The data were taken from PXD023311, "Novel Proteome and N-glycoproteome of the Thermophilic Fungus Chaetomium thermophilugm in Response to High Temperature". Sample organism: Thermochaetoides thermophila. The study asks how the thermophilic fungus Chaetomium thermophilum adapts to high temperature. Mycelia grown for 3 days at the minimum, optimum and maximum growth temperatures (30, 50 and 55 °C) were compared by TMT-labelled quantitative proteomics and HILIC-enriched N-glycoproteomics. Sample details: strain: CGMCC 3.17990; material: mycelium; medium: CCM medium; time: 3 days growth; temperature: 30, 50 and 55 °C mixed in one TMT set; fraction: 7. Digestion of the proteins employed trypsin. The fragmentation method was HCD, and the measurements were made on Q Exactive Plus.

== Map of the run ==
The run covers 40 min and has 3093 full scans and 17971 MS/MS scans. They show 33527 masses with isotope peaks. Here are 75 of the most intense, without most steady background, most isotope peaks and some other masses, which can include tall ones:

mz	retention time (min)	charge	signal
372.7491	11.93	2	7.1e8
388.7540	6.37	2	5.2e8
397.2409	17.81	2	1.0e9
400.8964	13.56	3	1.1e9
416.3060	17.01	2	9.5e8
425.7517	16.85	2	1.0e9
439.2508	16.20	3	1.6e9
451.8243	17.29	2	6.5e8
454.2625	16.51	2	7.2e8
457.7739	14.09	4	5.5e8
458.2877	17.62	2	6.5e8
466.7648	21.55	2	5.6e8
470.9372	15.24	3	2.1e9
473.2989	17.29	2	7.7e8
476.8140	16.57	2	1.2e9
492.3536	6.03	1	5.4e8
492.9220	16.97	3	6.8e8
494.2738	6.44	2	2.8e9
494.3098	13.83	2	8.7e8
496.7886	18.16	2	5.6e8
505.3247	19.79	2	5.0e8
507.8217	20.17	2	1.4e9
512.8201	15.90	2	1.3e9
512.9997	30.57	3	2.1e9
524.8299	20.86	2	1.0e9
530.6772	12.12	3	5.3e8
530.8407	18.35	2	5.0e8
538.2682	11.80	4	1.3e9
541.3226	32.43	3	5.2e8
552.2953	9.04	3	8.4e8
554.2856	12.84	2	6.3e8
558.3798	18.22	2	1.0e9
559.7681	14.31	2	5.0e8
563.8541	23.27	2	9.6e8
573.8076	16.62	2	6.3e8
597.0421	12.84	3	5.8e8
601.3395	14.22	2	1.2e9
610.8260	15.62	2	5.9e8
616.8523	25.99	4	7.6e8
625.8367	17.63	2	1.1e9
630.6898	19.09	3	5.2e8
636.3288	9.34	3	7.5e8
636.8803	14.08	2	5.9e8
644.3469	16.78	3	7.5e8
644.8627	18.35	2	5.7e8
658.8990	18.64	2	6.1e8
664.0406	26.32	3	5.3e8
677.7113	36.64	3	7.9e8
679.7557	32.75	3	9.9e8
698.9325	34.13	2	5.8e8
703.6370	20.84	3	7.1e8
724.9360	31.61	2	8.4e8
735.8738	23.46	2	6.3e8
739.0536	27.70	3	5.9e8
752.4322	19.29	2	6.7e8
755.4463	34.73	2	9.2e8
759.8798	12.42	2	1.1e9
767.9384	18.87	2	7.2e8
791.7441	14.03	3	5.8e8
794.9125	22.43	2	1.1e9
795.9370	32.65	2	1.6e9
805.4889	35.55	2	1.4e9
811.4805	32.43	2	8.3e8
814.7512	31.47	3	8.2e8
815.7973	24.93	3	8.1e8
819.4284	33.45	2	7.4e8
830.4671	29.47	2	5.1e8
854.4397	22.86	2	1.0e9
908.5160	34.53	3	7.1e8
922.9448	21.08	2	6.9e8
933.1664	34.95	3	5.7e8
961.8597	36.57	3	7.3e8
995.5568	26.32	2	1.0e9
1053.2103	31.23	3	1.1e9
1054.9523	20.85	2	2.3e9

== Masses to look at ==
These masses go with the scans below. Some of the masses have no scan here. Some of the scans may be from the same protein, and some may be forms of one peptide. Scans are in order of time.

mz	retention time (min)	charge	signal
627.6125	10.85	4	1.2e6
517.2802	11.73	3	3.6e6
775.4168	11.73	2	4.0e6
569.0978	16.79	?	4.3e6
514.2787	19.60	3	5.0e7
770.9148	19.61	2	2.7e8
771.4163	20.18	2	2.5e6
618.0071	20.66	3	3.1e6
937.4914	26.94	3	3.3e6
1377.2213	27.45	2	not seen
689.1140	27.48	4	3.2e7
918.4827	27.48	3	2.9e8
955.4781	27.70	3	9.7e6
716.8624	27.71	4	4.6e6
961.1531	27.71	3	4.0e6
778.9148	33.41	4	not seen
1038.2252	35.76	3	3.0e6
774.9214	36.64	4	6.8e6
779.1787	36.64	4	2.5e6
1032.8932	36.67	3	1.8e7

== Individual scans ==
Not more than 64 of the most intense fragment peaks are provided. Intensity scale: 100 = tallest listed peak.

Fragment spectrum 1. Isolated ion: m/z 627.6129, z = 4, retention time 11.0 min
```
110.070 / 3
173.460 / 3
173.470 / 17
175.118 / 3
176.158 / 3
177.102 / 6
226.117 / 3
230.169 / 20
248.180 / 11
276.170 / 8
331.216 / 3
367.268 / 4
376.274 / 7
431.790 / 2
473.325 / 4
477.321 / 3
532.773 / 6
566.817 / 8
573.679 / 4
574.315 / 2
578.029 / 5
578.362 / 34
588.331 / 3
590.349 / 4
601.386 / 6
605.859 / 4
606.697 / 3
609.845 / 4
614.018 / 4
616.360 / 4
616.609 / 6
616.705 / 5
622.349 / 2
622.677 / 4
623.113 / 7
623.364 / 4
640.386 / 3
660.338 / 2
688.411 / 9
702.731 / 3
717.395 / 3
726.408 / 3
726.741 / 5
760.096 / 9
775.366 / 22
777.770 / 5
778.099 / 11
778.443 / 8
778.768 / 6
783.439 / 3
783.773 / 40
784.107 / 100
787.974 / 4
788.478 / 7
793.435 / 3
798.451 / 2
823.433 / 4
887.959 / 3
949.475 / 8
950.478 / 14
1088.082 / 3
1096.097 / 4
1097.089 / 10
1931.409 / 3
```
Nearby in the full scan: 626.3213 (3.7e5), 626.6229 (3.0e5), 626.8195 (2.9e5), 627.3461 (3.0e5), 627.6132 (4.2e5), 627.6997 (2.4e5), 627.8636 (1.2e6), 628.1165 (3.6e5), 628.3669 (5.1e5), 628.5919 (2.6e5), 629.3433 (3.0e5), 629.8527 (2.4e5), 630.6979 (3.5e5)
Peak labels: 376.274 is y1 +K[TMT6plex] | 367.268 is y2^2 +K[TMT6plex] | 431.790 is y3^2 +E | 590.349 is y6^2 +STE | 688.411 is y8^2 +PV | 578.362 is y9^3 +K[TMT6plex] | 616.705 is y10^3 +N[Deamidated] | 702.731 is y12^3 +EE | 726.408 is y13^3 +A | 331.216 is b1 +[TMT6plex]-T | 660.338 is b4 +AEE | 775.366 is b5 +N[Deamidated] | 566.817 is b6^2 +K[TMT6plex] | 823.433 is b11^2 | 887.959 is b12^2 +E | 623.113 is precursor-H2O^4 | 717.395 is TEEK[TMT6plex] internal | 230.169 is whole tag | 623.364 is precursor-H2O^4 13C | 726.741 is y13^3 13C
Candidate sequences: {"[TMT6plex]-TAEEN[Deamidated]K[TMT6plex]PVSTEEK[TMT6plex]K[TMT6plex]": "near certain"}

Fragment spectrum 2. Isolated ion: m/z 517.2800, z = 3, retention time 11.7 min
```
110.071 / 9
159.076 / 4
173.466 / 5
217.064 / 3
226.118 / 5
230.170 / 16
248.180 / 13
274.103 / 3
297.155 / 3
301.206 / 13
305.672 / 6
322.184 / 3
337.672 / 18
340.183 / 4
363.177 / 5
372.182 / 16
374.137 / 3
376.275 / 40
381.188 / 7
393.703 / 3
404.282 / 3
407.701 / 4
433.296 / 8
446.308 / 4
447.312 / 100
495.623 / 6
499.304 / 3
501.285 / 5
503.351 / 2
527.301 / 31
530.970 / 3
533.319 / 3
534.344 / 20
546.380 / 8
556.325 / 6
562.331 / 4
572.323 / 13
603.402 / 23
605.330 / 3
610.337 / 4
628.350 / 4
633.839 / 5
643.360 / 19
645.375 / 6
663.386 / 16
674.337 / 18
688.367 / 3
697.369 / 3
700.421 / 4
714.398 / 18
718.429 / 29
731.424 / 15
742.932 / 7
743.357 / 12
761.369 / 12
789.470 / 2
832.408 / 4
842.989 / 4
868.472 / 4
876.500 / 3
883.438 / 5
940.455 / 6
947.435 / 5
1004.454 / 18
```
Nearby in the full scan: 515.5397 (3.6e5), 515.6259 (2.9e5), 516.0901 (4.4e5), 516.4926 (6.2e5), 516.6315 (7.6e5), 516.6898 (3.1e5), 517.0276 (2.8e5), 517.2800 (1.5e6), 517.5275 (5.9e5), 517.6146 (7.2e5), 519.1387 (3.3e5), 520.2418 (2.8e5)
Peak labels: 376.275 is y1 +K[TMT6plex] | 447.312 is y2 +A | 546.380 is y3 +V | 603.402 is y4 +G | 718.429 is y5 +D | 789.470 is y6 +A | 876.500 is y7 +S | 301.206 is b1 +[TMT6plex]-A | 527.301 is b3 +PE | 674.337 is b4 +M[Oxidation] | 761.369 is b5 +S | 832.408 is b6 +A | 947.435 is b7 +D | 1004.454 is b8 +G | 700.421 is y5-H2O | 610.337 is b4-CH4SO | 697.369 is b5-CH4SO | 743.357 is b5-H2O | 883.438 is b7-CH4SO | 940.455 is b8-CH4SO | 499.304 is a3 | 159.076 is SA internal | 274.103 is SAD internal | 374.137 is PEM[Oxidation] internal | 230.170 is whole tag
Candidate sequences: {"[TMT6plex]-APEM[Oxidation]SADGVAK[TMT6plex]": "near certain"}

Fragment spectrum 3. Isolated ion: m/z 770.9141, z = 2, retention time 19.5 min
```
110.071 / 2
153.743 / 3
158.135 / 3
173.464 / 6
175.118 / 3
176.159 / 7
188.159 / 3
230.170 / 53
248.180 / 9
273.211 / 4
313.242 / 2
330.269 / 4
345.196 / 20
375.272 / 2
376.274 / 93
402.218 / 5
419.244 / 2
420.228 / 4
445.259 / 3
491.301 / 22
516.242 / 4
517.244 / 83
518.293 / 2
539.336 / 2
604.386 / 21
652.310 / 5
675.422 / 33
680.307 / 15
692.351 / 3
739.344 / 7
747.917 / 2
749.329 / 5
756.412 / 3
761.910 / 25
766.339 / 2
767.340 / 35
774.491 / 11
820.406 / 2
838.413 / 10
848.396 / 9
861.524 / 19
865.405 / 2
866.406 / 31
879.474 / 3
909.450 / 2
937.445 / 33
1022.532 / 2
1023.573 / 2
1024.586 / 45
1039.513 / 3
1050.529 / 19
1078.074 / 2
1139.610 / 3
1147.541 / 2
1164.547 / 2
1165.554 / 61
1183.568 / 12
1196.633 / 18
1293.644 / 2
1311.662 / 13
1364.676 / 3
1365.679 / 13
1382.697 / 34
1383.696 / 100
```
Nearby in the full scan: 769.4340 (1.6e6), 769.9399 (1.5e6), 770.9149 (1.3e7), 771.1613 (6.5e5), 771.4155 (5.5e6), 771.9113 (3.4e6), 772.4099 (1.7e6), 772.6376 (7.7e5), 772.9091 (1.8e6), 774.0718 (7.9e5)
Peak labels: 376.274 is y1 +K[TMT6plex] | 491.301 is y2 +D | 604.386 is y3 +L | 675.422 is y4 +A | 774.491 is y5 +V | 861.524 is y6 +S | 1024.586 is y7 +Y | 1139.610 is y8 +D | 1196.633 is y9 +G | 345.196 is b1 +[TMT6plex]-D | 402.218 is b2 +G | 517.244 is b3 +D | 680.307 is b4 +Y | 767.340 is b5 +S | 866.406 is b6 +V | 937.445 is b7 +A | 1050.529 is b8 +L | 1165.554 is b9 +D | 749.329 is b5-H2O | 848.396 is b6-H2O | 1147.541 is b9-H2O | 652.310 is a4 | 739.344 is a5 | 838.413 is a6 | 909.450 is a7 | 1022.532 is a8 | 761.910 is precursor-H2O^2 | 230.170 is whole tag
Candidate sequences: {"[TMT6plex]-DGDYSVALDK[TMT6plex]": "near certain"}

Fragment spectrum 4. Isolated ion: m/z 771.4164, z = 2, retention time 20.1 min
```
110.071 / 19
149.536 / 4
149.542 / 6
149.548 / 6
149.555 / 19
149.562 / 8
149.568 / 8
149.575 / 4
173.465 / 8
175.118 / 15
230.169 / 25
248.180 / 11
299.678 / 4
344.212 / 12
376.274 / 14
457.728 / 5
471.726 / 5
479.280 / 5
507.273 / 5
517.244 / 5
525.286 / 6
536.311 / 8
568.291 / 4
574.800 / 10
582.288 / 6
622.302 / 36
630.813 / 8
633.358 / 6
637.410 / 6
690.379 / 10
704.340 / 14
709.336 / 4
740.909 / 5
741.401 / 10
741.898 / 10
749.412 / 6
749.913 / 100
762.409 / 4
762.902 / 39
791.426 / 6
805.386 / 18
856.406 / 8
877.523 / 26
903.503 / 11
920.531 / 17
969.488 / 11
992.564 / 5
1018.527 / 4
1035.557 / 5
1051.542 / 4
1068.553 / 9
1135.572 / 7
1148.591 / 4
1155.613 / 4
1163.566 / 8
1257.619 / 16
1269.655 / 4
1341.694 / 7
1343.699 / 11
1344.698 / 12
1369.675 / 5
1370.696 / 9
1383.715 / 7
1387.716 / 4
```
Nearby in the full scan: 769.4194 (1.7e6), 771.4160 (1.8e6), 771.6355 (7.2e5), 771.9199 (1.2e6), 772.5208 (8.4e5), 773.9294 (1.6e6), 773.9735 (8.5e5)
Peak labels: nothing assigned
Candidate sequences: no reliable match

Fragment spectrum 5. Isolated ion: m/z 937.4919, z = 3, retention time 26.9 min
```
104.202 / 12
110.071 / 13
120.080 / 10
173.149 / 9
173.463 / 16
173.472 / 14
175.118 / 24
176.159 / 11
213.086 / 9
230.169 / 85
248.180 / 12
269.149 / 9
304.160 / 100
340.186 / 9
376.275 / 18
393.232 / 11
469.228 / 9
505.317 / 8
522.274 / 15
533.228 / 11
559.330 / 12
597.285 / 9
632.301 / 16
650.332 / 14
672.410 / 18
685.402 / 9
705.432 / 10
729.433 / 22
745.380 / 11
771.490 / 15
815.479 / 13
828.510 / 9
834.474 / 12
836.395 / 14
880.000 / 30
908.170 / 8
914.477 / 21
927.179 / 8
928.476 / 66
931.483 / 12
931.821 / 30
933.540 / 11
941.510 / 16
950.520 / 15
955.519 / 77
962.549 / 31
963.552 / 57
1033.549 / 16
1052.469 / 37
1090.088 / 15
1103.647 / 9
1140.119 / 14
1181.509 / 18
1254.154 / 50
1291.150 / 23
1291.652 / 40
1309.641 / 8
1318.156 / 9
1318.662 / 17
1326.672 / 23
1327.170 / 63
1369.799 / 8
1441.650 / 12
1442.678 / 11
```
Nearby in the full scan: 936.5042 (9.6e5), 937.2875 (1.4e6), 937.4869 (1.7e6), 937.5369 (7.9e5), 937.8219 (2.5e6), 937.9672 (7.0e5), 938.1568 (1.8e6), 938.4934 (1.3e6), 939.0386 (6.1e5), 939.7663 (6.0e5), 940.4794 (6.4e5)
Peak labels: nothing assigned
Candidate sequences: no reliable match

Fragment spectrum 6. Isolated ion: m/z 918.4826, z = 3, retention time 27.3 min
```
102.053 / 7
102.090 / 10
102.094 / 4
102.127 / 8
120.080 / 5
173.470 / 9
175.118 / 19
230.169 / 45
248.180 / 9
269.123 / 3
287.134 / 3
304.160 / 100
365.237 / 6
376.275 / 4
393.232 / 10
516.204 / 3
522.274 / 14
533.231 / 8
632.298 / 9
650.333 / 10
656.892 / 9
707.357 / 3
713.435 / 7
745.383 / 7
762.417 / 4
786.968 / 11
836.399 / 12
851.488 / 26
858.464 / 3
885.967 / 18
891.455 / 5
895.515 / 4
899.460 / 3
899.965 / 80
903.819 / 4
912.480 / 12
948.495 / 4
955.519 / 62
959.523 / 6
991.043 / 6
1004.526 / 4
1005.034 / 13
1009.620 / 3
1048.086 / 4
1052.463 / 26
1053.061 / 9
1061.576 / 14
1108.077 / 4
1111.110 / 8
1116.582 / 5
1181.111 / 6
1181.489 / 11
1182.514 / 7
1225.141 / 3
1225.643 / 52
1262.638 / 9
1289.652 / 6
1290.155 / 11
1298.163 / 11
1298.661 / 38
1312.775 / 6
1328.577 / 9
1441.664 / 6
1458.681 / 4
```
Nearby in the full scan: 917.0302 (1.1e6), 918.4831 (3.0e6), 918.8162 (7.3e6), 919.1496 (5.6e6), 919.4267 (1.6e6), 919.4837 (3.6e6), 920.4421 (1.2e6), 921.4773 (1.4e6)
Peak labels: 175.118 is y1 +R | 304.160 is y2 +E | 533.231 is y5 +GGD | 632.298 is y6 +V | 745.383 is y7 +I | 858.464 is y8 +I | 955.519 is y9 +P | 1312.775 is y10 +K[TMT6plex] | 656.892 is y10^2 | 713.435 is y11^2 +L | 786.968 is y12^2 +F | 851.488 is y13^2 +E | 959.523 is y15^2 +TD | 1116.582 is y18^2 +QGE | 1181.111 is y19^2 +E | 393.232 is b1 +[TMT6plex]-Y | 522.274 is b2 +E | 650.333 is b3 +Q | 707.357 is b4 +G | 836.399 is b5 +E | 1052.463 is b7 +TD | 1328.577 is b9 +EF | 1441.664 is b10 +L | 899.965 is b11^2 +K[TMT6plex] | 948.495 is b12^2 +P | 1005.034 is b13^2 +I | 1061.576 is b14^2 +I | 1111.110 is b15^2 +V | 1225.643 is b18^2 +GGD | 1290.155 is b19^2 +E | 287.134 is y2-NH3 | 516.204 is y5-NH3 | 1108.077 is y18-NH3^2 | 891.455 is b11-NH3^2 | 1053.061 is b14-NH3^2 | 365.237 is a1 | 912.480 is precursor-H2O^3 | 102.053 is imm E | 120.080 is imm F | 230.169 is whole tag
Candidate sequences: {"[TMT6plex]-YEQGETDEFLK[TMT6plex]PIIVGGDER": "near certain"}

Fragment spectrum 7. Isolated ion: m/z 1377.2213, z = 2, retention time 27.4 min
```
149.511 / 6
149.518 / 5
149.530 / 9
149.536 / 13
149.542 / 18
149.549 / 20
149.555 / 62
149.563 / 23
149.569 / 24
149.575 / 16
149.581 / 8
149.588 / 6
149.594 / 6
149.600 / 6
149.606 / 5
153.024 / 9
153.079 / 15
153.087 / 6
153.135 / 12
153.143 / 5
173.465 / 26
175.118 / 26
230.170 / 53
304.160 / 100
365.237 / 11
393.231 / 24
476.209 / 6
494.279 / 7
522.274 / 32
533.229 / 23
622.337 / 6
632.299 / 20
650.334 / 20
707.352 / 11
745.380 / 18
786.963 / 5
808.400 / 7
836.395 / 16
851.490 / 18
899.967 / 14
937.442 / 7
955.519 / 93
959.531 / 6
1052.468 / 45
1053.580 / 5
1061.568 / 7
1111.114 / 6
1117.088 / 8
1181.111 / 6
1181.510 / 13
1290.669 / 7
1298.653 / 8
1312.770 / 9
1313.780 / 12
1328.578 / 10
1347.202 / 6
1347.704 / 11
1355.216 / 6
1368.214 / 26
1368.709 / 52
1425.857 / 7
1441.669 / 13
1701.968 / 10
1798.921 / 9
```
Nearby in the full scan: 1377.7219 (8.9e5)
The same neutral mass as scan 6, in a different charge state and at about the same time. Recurring here: that scan's y6, y7, y9, y10, y12^2, y13^2, y15^2 and y19^2.
Peak labels: 175.118 is y1 +R | 304.160 is y2 +E | 476.209 is y4 +GD | 533.229 is y5 +G | 632.299 is y6 +V | 745.380 is y7 +I | 955.519 is y9 +PI | 1312.770 is y10 +K[TMT6plex] | 1425.857 is y11 +L | 786.963 is y12^2 +F | 1701.968 is y13 +E | 851.490 is y13^2 | 959.531 is y15^2 +TD | 1181.111 is y19^2 | 393.231 is b1 +[TMT6plex]-Y | 522.274 is b2 +E | 650.334 is b3 +Q | 707.352 is b4 +G | 836.395 is b5 +E | 937.442 is b6 +T | 1052.468 is b7 +D | 1181.510 is b8 +E | 1328.578 is b9 +F | 1441.669 is b10 +L | 1798.921 is b11 +K[TMT6plex] | 899.967 is b11^2 | 1061.568 is b14^2 +PII | 1111.114 is b15^2 +V | 365.237 is a1 | 494.279 is a2 | 622.337 is a3 | 808.400 is a5 | 1368.214 is precursor-H2O^2 | 1368.709 is precursor-NH3^2 | 230.170 is whole tag | 1313.780 is y10 13C
Candidate sequences: {"[TMT6plex]-YEQGETDEFLK[TMT6plex]PIIVGGDER": "near certain"}

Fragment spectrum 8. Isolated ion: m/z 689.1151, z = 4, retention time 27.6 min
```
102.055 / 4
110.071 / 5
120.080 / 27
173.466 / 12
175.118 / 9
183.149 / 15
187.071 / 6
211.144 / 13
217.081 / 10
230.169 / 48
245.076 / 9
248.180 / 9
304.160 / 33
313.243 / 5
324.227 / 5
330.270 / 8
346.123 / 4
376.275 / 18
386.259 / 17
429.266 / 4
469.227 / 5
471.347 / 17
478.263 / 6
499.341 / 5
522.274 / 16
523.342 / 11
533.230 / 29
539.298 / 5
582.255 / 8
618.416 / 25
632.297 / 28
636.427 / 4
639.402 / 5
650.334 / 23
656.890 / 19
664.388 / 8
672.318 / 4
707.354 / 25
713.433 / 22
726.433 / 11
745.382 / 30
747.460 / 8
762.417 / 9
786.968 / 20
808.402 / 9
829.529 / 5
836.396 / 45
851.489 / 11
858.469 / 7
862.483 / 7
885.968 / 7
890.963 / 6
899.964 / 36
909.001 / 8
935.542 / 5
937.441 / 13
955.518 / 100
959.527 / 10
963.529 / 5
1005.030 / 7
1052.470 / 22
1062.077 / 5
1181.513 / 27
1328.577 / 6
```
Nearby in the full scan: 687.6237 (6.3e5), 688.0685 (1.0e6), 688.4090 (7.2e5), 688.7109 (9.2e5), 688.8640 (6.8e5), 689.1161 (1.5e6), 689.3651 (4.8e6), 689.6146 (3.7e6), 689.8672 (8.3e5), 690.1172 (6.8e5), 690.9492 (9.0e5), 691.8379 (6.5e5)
The same neutral mass as scan 7, in a different charge state and at about the same time. Recurring here: scan 7's y2, y5, y6, y7, y9, y12^2, y13^2 and y15^2.
Peak labels: 175.118 is y1 +R | 304.160 is y2 +E | 533.230 is y5 +GGD | 632.297 is y6 +V | 745.382 is y7 +I | 858.469 is y8 +I | 955.518 is y9 +P | 478.263 is y9^2 | 656.890 is y10^2 +K[TMT6plex] | 713.433 is y11^2 +L | 786.968 is y12^2 +F | 851.489 is y13^2 +E | 909.001 is y14^2 +D | 959.527 is y15^2 +T | 522.274 is b2 +[TMT6plex]-YE | 650.334 is b3 +Q | 707.354 is b4 +G | 836.396 is b5 +E | 937.441 is b6 +T | 1052.470 is b7 +D | 1181.513 is b8 +E | 1328.577 is b9 +F | 899.964 is b11^2 +LK[TMT6plex] | 1005.030 is b13^2 +PI | 890.963 is b11-H2O^2 | 808.402 is a5 | 183.149 is PI-CO internal | 187.071 is GE internal | 211.144 is PI internal | 217.081 is TD internal | 245.076 is DE internal | 324.227 is PII internal | 346.123 is ETD internal | 471.347 is LK[TMT6plex] internal | 618.416 is FLK[TMT6plex] internal | 747.460 is EFLK[TMT6plex] internal | 102.055 is imm E | 120.080 is imm F | 230.169 is whole tag
Candidate sequences: {"[TMT6plex]-YEQGETDEFLK[TMT6plex]PIIVGGDER": "near certain"}

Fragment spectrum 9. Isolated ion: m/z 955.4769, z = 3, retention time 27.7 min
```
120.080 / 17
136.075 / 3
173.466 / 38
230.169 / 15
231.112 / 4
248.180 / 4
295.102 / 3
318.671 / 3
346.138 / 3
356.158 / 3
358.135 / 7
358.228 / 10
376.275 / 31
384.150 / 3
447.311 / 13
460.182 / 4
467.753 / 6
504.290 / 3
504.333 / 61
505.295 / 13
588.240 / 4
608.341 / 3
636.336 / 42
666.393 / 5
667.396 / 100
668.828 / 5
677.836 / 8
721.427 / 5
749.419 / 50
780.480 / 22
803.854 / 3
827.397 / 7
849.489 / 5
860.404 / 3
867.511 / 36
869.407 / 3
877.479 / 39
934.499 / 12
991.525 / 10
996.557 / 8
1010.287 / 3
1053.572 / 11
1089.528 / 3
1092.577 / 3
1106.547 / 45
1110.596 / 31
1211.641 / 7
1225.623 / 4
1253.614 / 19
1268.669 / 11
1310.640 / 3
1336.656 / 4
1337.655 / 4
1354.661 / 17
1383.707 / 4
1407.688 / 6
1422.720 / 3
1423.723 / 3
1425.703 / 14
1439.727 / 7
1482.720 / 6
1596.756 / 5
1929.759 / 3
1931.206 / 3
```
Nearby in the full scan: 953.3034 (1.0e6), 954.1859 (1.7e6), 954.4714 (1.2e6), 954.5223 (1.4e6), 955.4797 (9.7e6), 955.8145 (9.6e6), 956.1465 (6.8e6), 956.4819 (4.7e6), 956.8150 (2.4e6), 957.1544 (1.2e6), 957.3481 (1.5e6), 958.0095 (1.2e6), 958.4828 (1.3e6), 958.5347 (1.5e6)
Peak labels: 376.275 is y1 +K[TMT6plex] | 447.311 is y2 +A | 504.333 is y3 +G | 667.396 is y4 +Y | 780.480 is y5 +I | 867.511 is y6 +S | 996.557 is y7 +E | 1053.572 is y8 +G | 1110.596 is y9 +G | 1211.641 is y10 +T | 1268.669 is y11 +G | 1439.727 is y13 +GN | 358.228 is b1 +[TMT6plex]-Q | 505.295 is b2 +F | 636.336 is b3 +M | 749.419 is b4 +I | 877.479 is b5 +Q | 934.499 is b6 +G | 991.525 is b7 +G | 1106.547 is b8 +D | 1253.614 is b9 +F | 1354.661 is b10 +T | 1425.703 is b11 +A | 1482.720 is b12 +G | 1596.756 is b13 +N | 1092.577 is y9-H2O | 1089.528 is b8-NH3 | 1336.656 is b10-H2O | 1407.688 is b11-H2O | 608.341 is a3 | 721.427 is a4 | 849.489 is a5 | 1225.623 is a9 | 358.135 is QGGD internal | 120.080 is imm F | 136.075 is imm Y | 230.169 is whole tag | 1337.655 is b10-H2O 13C
Candidate sequences: {"[TMT6plex]-QFMIQGGDFTAGNGTGGESIYGAK[TMT6plex]": "near certain"}

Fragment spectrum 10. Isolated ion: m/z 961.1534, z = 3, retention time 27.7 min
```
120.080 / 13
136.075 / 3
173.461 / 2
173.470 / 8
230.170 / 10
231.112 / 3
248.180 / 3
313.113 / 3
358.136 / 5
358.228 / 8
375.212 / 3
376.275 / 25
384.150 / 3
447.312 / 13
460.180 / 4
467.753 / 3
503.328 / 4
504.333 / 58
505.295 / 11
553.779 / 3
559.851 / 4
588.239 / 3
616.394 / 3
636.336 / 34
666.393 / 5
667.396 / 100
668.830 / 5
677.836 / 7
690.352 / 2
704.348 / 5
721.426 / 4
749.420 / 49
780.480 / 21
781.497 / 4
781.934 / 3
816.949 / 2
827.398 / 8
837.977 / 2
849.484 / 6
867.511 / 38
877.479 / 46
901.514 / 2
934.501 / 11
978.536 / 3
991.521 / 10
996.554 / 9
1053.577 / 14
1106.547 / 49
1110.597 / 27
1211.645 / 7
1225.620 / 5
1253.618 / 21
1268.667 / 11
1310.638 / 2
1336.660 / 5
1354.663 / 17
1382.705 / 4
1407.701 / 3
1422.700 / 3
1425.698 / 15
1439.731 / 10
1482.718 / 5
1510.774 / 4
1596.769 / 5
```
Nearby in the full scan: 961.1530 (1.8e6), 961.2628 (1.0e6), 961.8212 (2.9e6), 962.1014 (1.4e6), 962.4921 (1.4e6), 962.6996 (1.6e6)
Peak labels: 376.275 is y1 +K[TMT6plex] | 447.312 is y2 +A | 504.333 is y3 +G | 667.396 is y4 +Y | 780.480 is y5 +I | 867.511 is y6 +S | 996.554 is y7 +E | 1053.577 is y8 +G | 1110.597 is y9 +G | 1211.645 is y10 +T | 1268.667 is y11 +G | 1382.705 is y12 +N | 1439.731 is y13 +G | 1510.774 is y14 +A | 358.228 is b1 +[TMT6plex]-Q | 505.295 is b2 +F | 978.536 is y7-H2O | 1422.700 is y13-NH3 | 1106.547 is y21-NH3^2 | 358.136 is QGGD internal | 120.080 is imm F | 136.075 is imm Y | 230.170 is whole tag
Candidate sequences: {"[TMT6plex]-QFM[Oxidation]IQGGDFTAGNGTGGESIYGAK[TMT6plex] with an M+1 precursor": "very likely"}

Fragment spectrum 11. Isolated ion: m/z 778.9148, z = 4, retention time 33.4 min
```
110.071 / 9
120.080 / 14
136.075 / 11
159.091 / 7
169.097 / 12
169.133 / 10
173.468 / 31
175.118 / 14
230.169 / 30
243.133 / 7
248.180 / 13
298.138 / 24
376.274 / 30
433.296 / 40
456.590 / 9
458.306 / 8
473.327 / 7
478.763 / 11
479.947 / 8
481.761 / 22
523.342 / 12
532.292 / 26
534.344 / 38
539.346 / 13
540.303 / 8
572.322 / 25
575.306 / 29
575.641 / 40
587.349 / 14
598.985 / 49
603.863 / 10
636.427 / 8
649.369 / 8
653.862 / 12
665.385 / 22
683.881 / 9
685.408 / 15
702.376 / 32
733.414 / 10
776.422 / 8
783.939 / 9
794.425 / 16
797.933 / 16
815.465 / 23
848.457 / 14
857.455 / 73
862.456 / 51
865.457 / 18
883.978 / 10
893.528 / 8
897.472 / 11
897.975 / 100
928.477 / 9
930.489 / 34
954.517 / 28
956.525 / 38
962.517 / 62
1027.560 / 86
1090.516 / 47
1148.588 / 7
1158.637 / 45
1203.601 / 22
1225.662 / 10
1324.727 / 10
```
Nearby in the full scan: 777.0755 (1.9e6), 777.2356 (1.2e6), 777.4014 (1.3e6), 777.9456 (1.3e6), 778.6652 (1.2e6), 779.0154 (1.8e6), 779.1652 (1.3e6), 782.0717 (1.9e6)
Peak labels: 376.274 is y1 +K[TMT6plex] | 433.296 is y2 +G | 534.344 is y3 +T | 665.385 is y4 +M | 794.425 is y5 +E | 865.457 is y6 +A | 962.517 is y7 +P | 481.761 is y7^2 | 1158.637 is y9 +PV | 572.322 is b4 | 685.408 is b5 +L | 857.455 is b7 +GD | 956.525 is b8 +V | 1027.560 is b9 +A | 1225.662 is b11 +PT | 1324.727 is b12 +V | 776.422 is y5-H2O | 298.138 is PAE internal | 540.303 is PTVLE internal | 230.169 is whole tag
Candidate sequences: {"[TMT6plex]-EGGVLGDVAPTVLEAM[Oxidation]GLPVPAEMTGK[TMT6plex]": "very likely"}

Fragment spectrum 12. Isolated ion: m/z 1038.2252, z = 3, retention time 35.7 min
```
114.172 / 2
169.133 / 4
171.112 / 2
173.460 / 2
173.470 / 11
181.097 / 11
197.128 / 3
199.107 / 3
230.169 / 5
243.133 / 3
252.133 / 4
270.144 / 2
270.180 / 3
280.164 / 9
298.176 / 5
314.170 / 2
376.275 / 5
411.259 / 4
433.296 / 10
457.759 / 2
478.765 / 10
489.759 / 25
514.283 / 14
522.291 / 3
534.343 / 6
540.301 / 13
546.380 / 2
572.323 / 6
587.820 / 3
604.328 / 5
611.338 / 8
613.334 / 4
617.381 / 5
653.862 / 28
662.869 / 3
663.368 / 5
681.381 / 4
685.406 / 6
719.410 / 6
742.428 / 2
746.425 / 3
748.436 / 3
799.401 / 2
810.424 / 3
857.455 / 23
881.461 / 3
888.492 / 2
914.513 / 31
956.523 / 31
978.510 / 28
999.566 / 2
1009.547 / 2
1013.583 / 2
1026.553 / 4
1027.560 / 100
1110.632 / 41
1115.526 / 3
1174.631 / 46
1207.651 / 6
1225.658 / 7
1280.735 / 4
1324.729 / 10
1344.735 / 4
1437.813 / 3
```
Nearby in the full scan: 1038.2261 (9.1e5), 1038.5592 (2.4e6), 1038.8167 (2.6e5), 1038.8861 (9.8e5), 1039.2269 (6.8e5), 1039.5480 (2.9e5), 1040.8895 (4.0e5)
Same neutral mass as scan 11, in a different charge state, but 2 min later. A modification may sit on another residue here, which would move the fragments between the two sites. Shared peaks include that scan's b7, b8, b9, b11, b12, y1, y2 and y3.
Peak labels: 376.275 is y1 +K[TMT6plex] | 433.296 is y2 +G | 534.343 is y3 +T | 681.381 is y4 +M[Oxidation] | 810.424 is y5 +E | 881.461 is y6 +A | 978.510 is y7 +P | 489.759 is y7^2 | 1174.631 is y9 +PV | 587.820 is y9^2 | 1344.735 is y11 +GL | 572.323 is b4 | 685.406 is b5 +L | 742.428 is b6 +G | 857.455 is b7 +D | 956.523 is b8 +V | 1027.560 is b9 +A | 1225.658 is b11 +PT | 1324.729 is b12 +V | 1437.813 is b13 +L | 617.381 is y4-CH4SO | 663.368 is y4-H2O | 746.425 is y5-CH4SO | 914.513 is y7-CH4SO | 457.759 is y7-CH4SO^2 | 1013.583 is y8-CH4SO | 1110.632 is y9-CH4SO | 1280.735 is y11-CH4SO | 1009.547 is b9-H2O | 1207.651 is b11-H2O | 999.566 is a9 | 169.133 is PV-CO internal | 171.112 is LG internal | 181.097 is PT-H2O internal | 197.128 is PV internal | 199.107 is PT internal | 243.133 is LE internal | 252.133 is APT-H2O internal | 270.144 is APT internal | 270.180 is GVL internal | 280.164 is PTV-H2O internal | 298.176 is PTV internal | 314.170 is LEA internal | 411.259 is PTVL internal | 540.301 is PTVLE internal | 611.338 is PTVLEA internal | 230.169 is whole tag
Candidate sequences: {"[TMT6plex]-EGGVLGDVAPTVLEAMGLPVPAEM[Oxidation]TGK[TMT6plex]": "near certain"}

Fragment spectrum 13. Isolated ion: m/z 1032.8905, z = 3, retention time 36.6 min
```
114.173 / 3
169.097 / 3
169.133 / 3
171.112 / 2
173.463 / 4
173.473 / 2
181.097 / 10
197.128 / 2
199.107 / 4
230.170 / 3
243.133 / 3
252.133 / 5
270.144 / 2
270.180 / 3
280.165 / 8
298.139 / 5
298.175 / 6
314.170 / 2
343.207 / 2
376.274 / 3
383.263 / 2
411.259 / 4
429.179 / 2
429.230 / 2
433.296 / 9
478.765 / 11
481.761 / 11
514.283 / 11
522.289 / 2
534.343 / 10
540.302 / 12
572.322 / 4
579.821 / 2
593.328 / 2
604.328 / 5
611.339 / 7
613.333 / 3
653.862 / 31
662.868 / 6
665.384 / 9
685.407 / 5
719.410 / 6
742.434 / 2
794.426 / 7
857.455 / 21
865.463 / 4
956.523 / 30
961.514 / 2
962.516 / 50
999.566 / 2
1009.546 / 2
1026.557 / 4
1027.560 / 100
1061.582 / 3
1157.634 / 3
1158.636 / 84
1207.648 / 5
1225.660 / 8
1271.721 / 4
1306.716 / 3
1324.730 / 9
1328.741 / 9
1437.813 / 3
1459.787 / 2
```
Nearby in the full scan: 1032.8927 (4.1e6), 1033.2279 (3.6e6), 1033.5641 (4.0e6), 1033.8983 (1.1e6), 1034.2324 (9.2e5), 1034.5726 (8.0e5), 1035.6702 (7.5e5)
Against scan 11, this peptide measures about 15.98 Da lighter. Shared peaks include scan 11's y2, y3, y4, y5, y6, y7, y7^2 and y9.
Peak labels: 376.274 is y1 +K[TMT6plex] | 433.296 is y2 +G | 534.343 is y3 +T | 665.384 is y4 +M | 794.426 is y5 +E | 865.463 is y6 +A | 962.516 is y7 +P | 481.761 is y7^2 | 1061.582 is y8 +V | 1158.636 is y9 +P | 579.821 is y9^2 | 1271.721 is y10 +L | 1328.741 is y11 +G | 1459.787 is y12 +M | 572.322 is b4 | 685.407 is b5 +L | 742.434 is b6 +G | 857.455 is b7 +D | 956.523 is b8 +V | 1027.560 is b9 +A | 1225.660 is b11 +PT | 1324.730 is b12 +V | 1437.813 is b13 +L | 522.289 is y8-H2O^2 | 1026.557 is y18-H2O^2 | 1009.546 is b9-H2O | 1207.648 is b11-H2O | 1306.716 is b12-H2O | 999.566 is a9 | 169.097 is AP internal | 169.133 is PV-CO internal | 171.112 is LG internal | 181.097 is PT-H2O internal | 197.128 is PV internal | 199.107 is PT internal | 243.133 is LE internal | 252.133 is APT-H2O internal | 270.144 is APT internal | 270.180 is GVL internal | 280.165 is PTV-H2O internal | 298.139 is PAE internal | 298.175 is PTV internal | 314.170 is LEA internal | 411.259 is PTVL internal | 429.179 is PAEM internal | 540.302 is PTVLE internal | 611.339 is PTVLEA internal | 230.170 is whole tag
Candidate sequences: {"[TMT6plex]-EGGVLGDVAPTVLEAMGLPVPAEMTGK[TMT6plex]": "near certain"}

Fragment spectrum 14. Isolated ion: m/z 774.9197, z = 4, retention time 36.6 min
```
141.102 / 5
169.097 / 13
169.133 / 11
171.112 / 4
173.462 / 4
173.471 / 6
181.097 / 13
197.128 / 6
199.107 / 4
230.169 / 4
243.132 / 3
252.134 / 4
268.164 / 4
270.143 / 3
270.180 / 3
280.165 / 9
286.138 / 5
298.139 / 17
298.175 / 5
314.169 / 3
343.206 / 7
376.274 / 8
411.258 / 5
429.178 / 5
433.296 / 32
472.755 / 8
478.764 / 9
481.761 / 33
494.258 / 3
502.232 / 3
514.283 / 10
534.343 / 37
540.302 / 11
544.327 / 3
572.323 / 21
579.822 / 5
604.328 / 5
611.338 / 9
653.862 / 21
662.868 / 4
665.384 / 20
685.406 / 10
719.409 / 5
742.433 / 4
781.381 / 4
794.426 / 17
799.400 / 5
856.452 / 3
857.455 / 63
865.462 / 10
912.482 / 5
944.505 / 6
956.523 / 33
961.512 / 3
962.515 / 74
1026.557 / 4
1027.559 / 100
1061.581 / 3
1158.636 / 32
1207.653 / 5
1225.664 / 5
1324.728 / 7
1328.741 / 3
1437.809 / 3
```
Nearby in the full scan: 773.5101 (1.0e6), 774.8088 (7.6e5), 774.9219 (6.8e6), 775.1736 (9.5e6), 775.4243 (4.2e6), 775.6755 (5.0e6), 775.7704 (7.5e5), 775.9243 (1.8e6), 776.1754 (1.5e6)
Same neutral mass as scan 13, at another charge and at about the same time. The peaks in common include scan 13's y5, y6, y7, y7^2, y8, y9, y9^2 and y11.
Peak labels: 376.274 is y1 +K[TMT6plex] | 433.296 is y2 +G | 534.343 is y3 +T | 665.384 is y4 +M | 794.426 is y5 +E | 865.462 is y6 +A | 962.515 is y7 +P | 481.761 is y7^2 | 1061.581 is y8 +V | 1158.636 is y9 +P | 579.822 is y9^2 | 1328.741 is y11 +GL | 572.323 is b4 | 685.406 is b5 +L | 742.433 is b6 +G | 857.455 is b7 +D | 956.523 is b8 +V | 1027.559 is b9 +A | 1225.664 is b11 +PT | 1324.728 is b12 +V | 1437.809 is b13 +L | 944.505 is y7-H2O | 472.755 is y7-H2O^2 | 1026.557 is y18-H2O^2 | 1207.653 is b11-H2O | 544.327 is a4 | 141.102 is AP-CO internal | 169.097 is AP internal | 169.133 is PV-CO internal | 171.112 is LG internal | 181.097 is PT-H2O internal | 197.128 is PV internal | 199.107 is PT internal | 243.132 is LE internal | 252.134 is APT-H2O internal | 268.164 is VAP internal | 270.143 is APT internal | 270.180 is GVL internal | 280.165 is PTV-H2O internal | 286.138 is LGD internal | 298.139 is PAE internal | 298.175 is PTV internal | 314.169 is LEA internal | 411.258 is PTVL internal | 429.178 is PAEM internal | 494.258 is PVPAE internal | 540.302 is PTVLE internal | 611.338 is PTVLEA internal | 230.169 is whole tag
Candidate sequences: {"[TMT6plex]-EGGVLGDVAPTVLEAMGLPVPAEMTGK[TMT6plex]": "near certain"}

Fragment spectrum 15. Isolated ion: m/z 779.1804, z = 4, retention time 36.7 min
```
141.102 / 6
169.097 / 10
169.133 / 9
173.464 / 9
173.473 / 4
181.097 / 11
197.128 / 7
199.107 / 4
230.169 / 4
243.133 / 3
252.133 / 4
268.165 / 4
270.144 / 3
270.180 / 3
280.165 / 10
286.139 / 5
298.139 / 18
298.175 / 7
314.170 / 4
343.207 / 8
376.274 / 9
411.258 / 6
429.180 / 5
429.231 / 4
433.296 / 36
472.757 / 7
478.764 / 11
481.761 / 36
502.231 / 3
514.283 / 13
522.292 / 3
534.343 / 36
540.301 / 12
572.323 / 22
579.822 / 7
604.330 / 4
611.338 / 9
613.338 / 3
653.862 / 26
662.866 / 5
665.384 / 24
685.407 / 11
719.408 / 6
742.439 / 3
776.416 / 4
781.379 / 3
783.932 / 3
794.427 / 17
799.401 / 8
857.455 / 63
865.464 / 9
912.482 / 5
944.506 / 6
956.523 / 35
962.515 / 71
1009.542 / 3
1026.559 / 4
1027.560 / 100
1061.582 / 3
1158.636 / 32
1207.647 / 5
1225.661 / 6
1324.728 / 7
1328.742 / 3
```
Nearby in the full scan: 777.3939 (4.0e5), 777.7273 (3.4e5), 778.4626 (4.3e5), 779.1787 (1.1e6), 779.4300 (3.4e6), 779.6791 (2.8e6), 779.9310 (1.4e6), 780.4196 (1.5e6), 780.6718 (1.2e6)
Peak labels: 376.274 is y1 +K[TMT6plex] | 433.296 is y2 +G | 534.343 is y3 +T | 665.384 is y4 +M | 794.427 is y5 +E | 865.464 is y6 +A | 962.515 is y7 +P | 481.761 is y7^2 | 1061.582 is y8 +V | 1158.636 is y9 +P | 579.822 is y9^2 | 1328.742 is y11 +GL | 944.506 is y16^2 | 572.323 is b4 | 685.407 is b5 +L | 857.455 is b7 +GD | 956.523 is b8 +V | 1027.560 is b9 +A | 1225.661 is b11 +PT | 1324.728 is b12 +V | 776.416 is y5-H2O | 472.757 is y7-H2O^2 | 522.292 is y8-H2O^2 | 1009.542 is b9-H2O | 1207.647 is b11-H2O | 141.102 is AP-CO internal | 169.097 is AP internal | 169.133 is PV-CO internal | 181.097 is PT-H2O internal | 197.128 is PV internal | 199.107 is PT internal | 243.133 is LE internal | 252.133 is APT-H2O internal | 268.165 is VAP internal | 270.144 is APT internal | 270.180 is GVL internal | 280.165 is PTV-H2O internal | 286.139 is LGD internal | 298.139 is PAE internal | 298.175 is PTV internal | 314.170 is LEA internal | 411.258 is PTVL internal | 429.180 is PAEM internal | 540.301 is PTVLE internal | 611.338 is PTVLEA internal | 230.169 is whole tag
Candidate sequences: {"[TMT6plex]-EGGVLGDVAPTVLEAM[Oxidation]GLPVPAEMTGK[TMT6plex] with an M+1 precursor": "very likely"}

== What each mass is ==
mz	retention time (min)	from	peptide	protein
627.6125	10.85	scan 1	[TMT6plex]-TAEEN[Deamidated]K[TMT6plex]PVSTEEK[TMT6plex]K[TMT6plex]	peptidylprolyl isomerase (G0S9J9)
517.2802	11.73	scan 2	[TMT6plex]-APEM[Oxidation]SADGVAK[TMT6plex]	2,3-bisphosphoglycerate-independent phosphoglycerate mutase (G0S293)
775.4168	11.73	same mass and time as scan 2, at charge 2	[TMT6plex]-APEM[Oxidation]SADGVAK[TMT6plex]	2,3-bisphosphoglycerate-independent phosphoglycerate mutase (G0S293)
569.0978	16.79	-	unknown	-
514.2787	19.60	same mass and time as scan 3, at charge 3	[TMT6plex]-DGDYSVALDK[TMT6plex]	peptidylprolyl isomerase (G0S9J9)
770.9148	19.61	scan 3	[TMT6plex]-DGDYSVALDK[TMT6plex]	peptidylprolyl isomerase (G0S9J9)
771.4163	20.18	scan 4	unknown	-
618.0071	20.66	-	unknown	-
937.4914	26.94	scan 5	unknown	-
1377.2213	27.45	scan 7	[TMT6plex]-YEQGETDEFLK[TMT6plex]PIIVGGDER	2,3-bisphosphoglycerate-independent phosphoglycerate mutase (G0S293)
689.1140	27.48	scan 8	[TMT6plex]-YEQGETDEFLK[TMT6plex]PIIVGGDER	2,3-bisphosphoglycerate-independent phosphoglycerate mutase (G0S293)
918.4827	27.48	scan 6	[TMT6plex]-YEQGETDEFLK[TMT6plex]PIIVGGDER	2,3-bisphosphoglycerate-independent phosphoglycerate mutase (G0S293)
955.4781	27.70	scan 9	[TMT6plex]-QFMIQGGDFTAGNGTGGESIYGAK[TMT6plex]	peptidylprolyl isomerase (G0S9J9)
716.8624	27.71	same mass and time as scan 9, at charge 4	[TMT6plex]-QFMIQGGDFTAGNGTGGESIYGAK[TMT6plex]	peptidylprolyl isomerase (G0S9J9)
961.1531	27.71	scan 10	[TMT6plex]-QFM[Oxidation]IQGGDFTAGNGTGGESIYGAK[TMT6plex] with an M+1 precursor	peptidylprolyl isomerase (G0S9J9)
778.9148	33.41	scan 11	[TMT6plex]-EGGVLGDVAPTVLEAM[Oxidation]GLPVPAEMTGK[TMT6plex]	2,3-bisphosphoglycerate-independent phosphoglycerate mutase (G0S293)
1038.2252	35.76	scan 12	[TMT6plex]-EGGVLGDVAPTVLEAMGLPVPAEM[Oxidation]TGK[TMT6plex]	2,3-bisphosphoglycerate-independent phosphoglycerate mutase (G0S293)
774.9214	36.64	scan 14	[TMT6plex]-EGGVLGDVAPTVLEAMGLPVPAEMTGK[TMT6plex]	2,3-bisphosphoglycerate-independent phosphoglycerate mutase (G0S293)
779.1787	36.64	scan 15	[TMT6plex]-EGGVLGDVAPTVLEAM[Oxidation]GLPVPAEMTGK[TMT6plex] with an M+1 precursor	2,3-bisphosphoglycerate-independent phosphoglycerate mutase (G0S293)
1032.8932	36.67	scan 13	[TMT6plex]-EGGVLGDVAPTVLEAMGLPVPAEMTGK[TMT6plex]	2,3-bisphosphoglycerate-independent phosphoglycerate mutase (G0S293)

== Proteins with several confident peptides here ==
- Scans 1, 3, 9 and 10: 3 peptides of peptidylprolyl isomerase (CTHT_0046150, G0S9J9, Chaetomium thermophilum). These scans cover residues 2-15, 80-103 and 241-250 of its 382 residues.
- Scans 2, 6, 7, 8, 11, 12, 13, 14 and 15: 3 peptides of 2,3-bisphosphoglycerate-independent phosphoglycerate mutase (CTHT_0016420, G0S293, Chaetomium thermophilum). These scans cover residues 229-248, 375-385 and 487-513 of its 519 residues.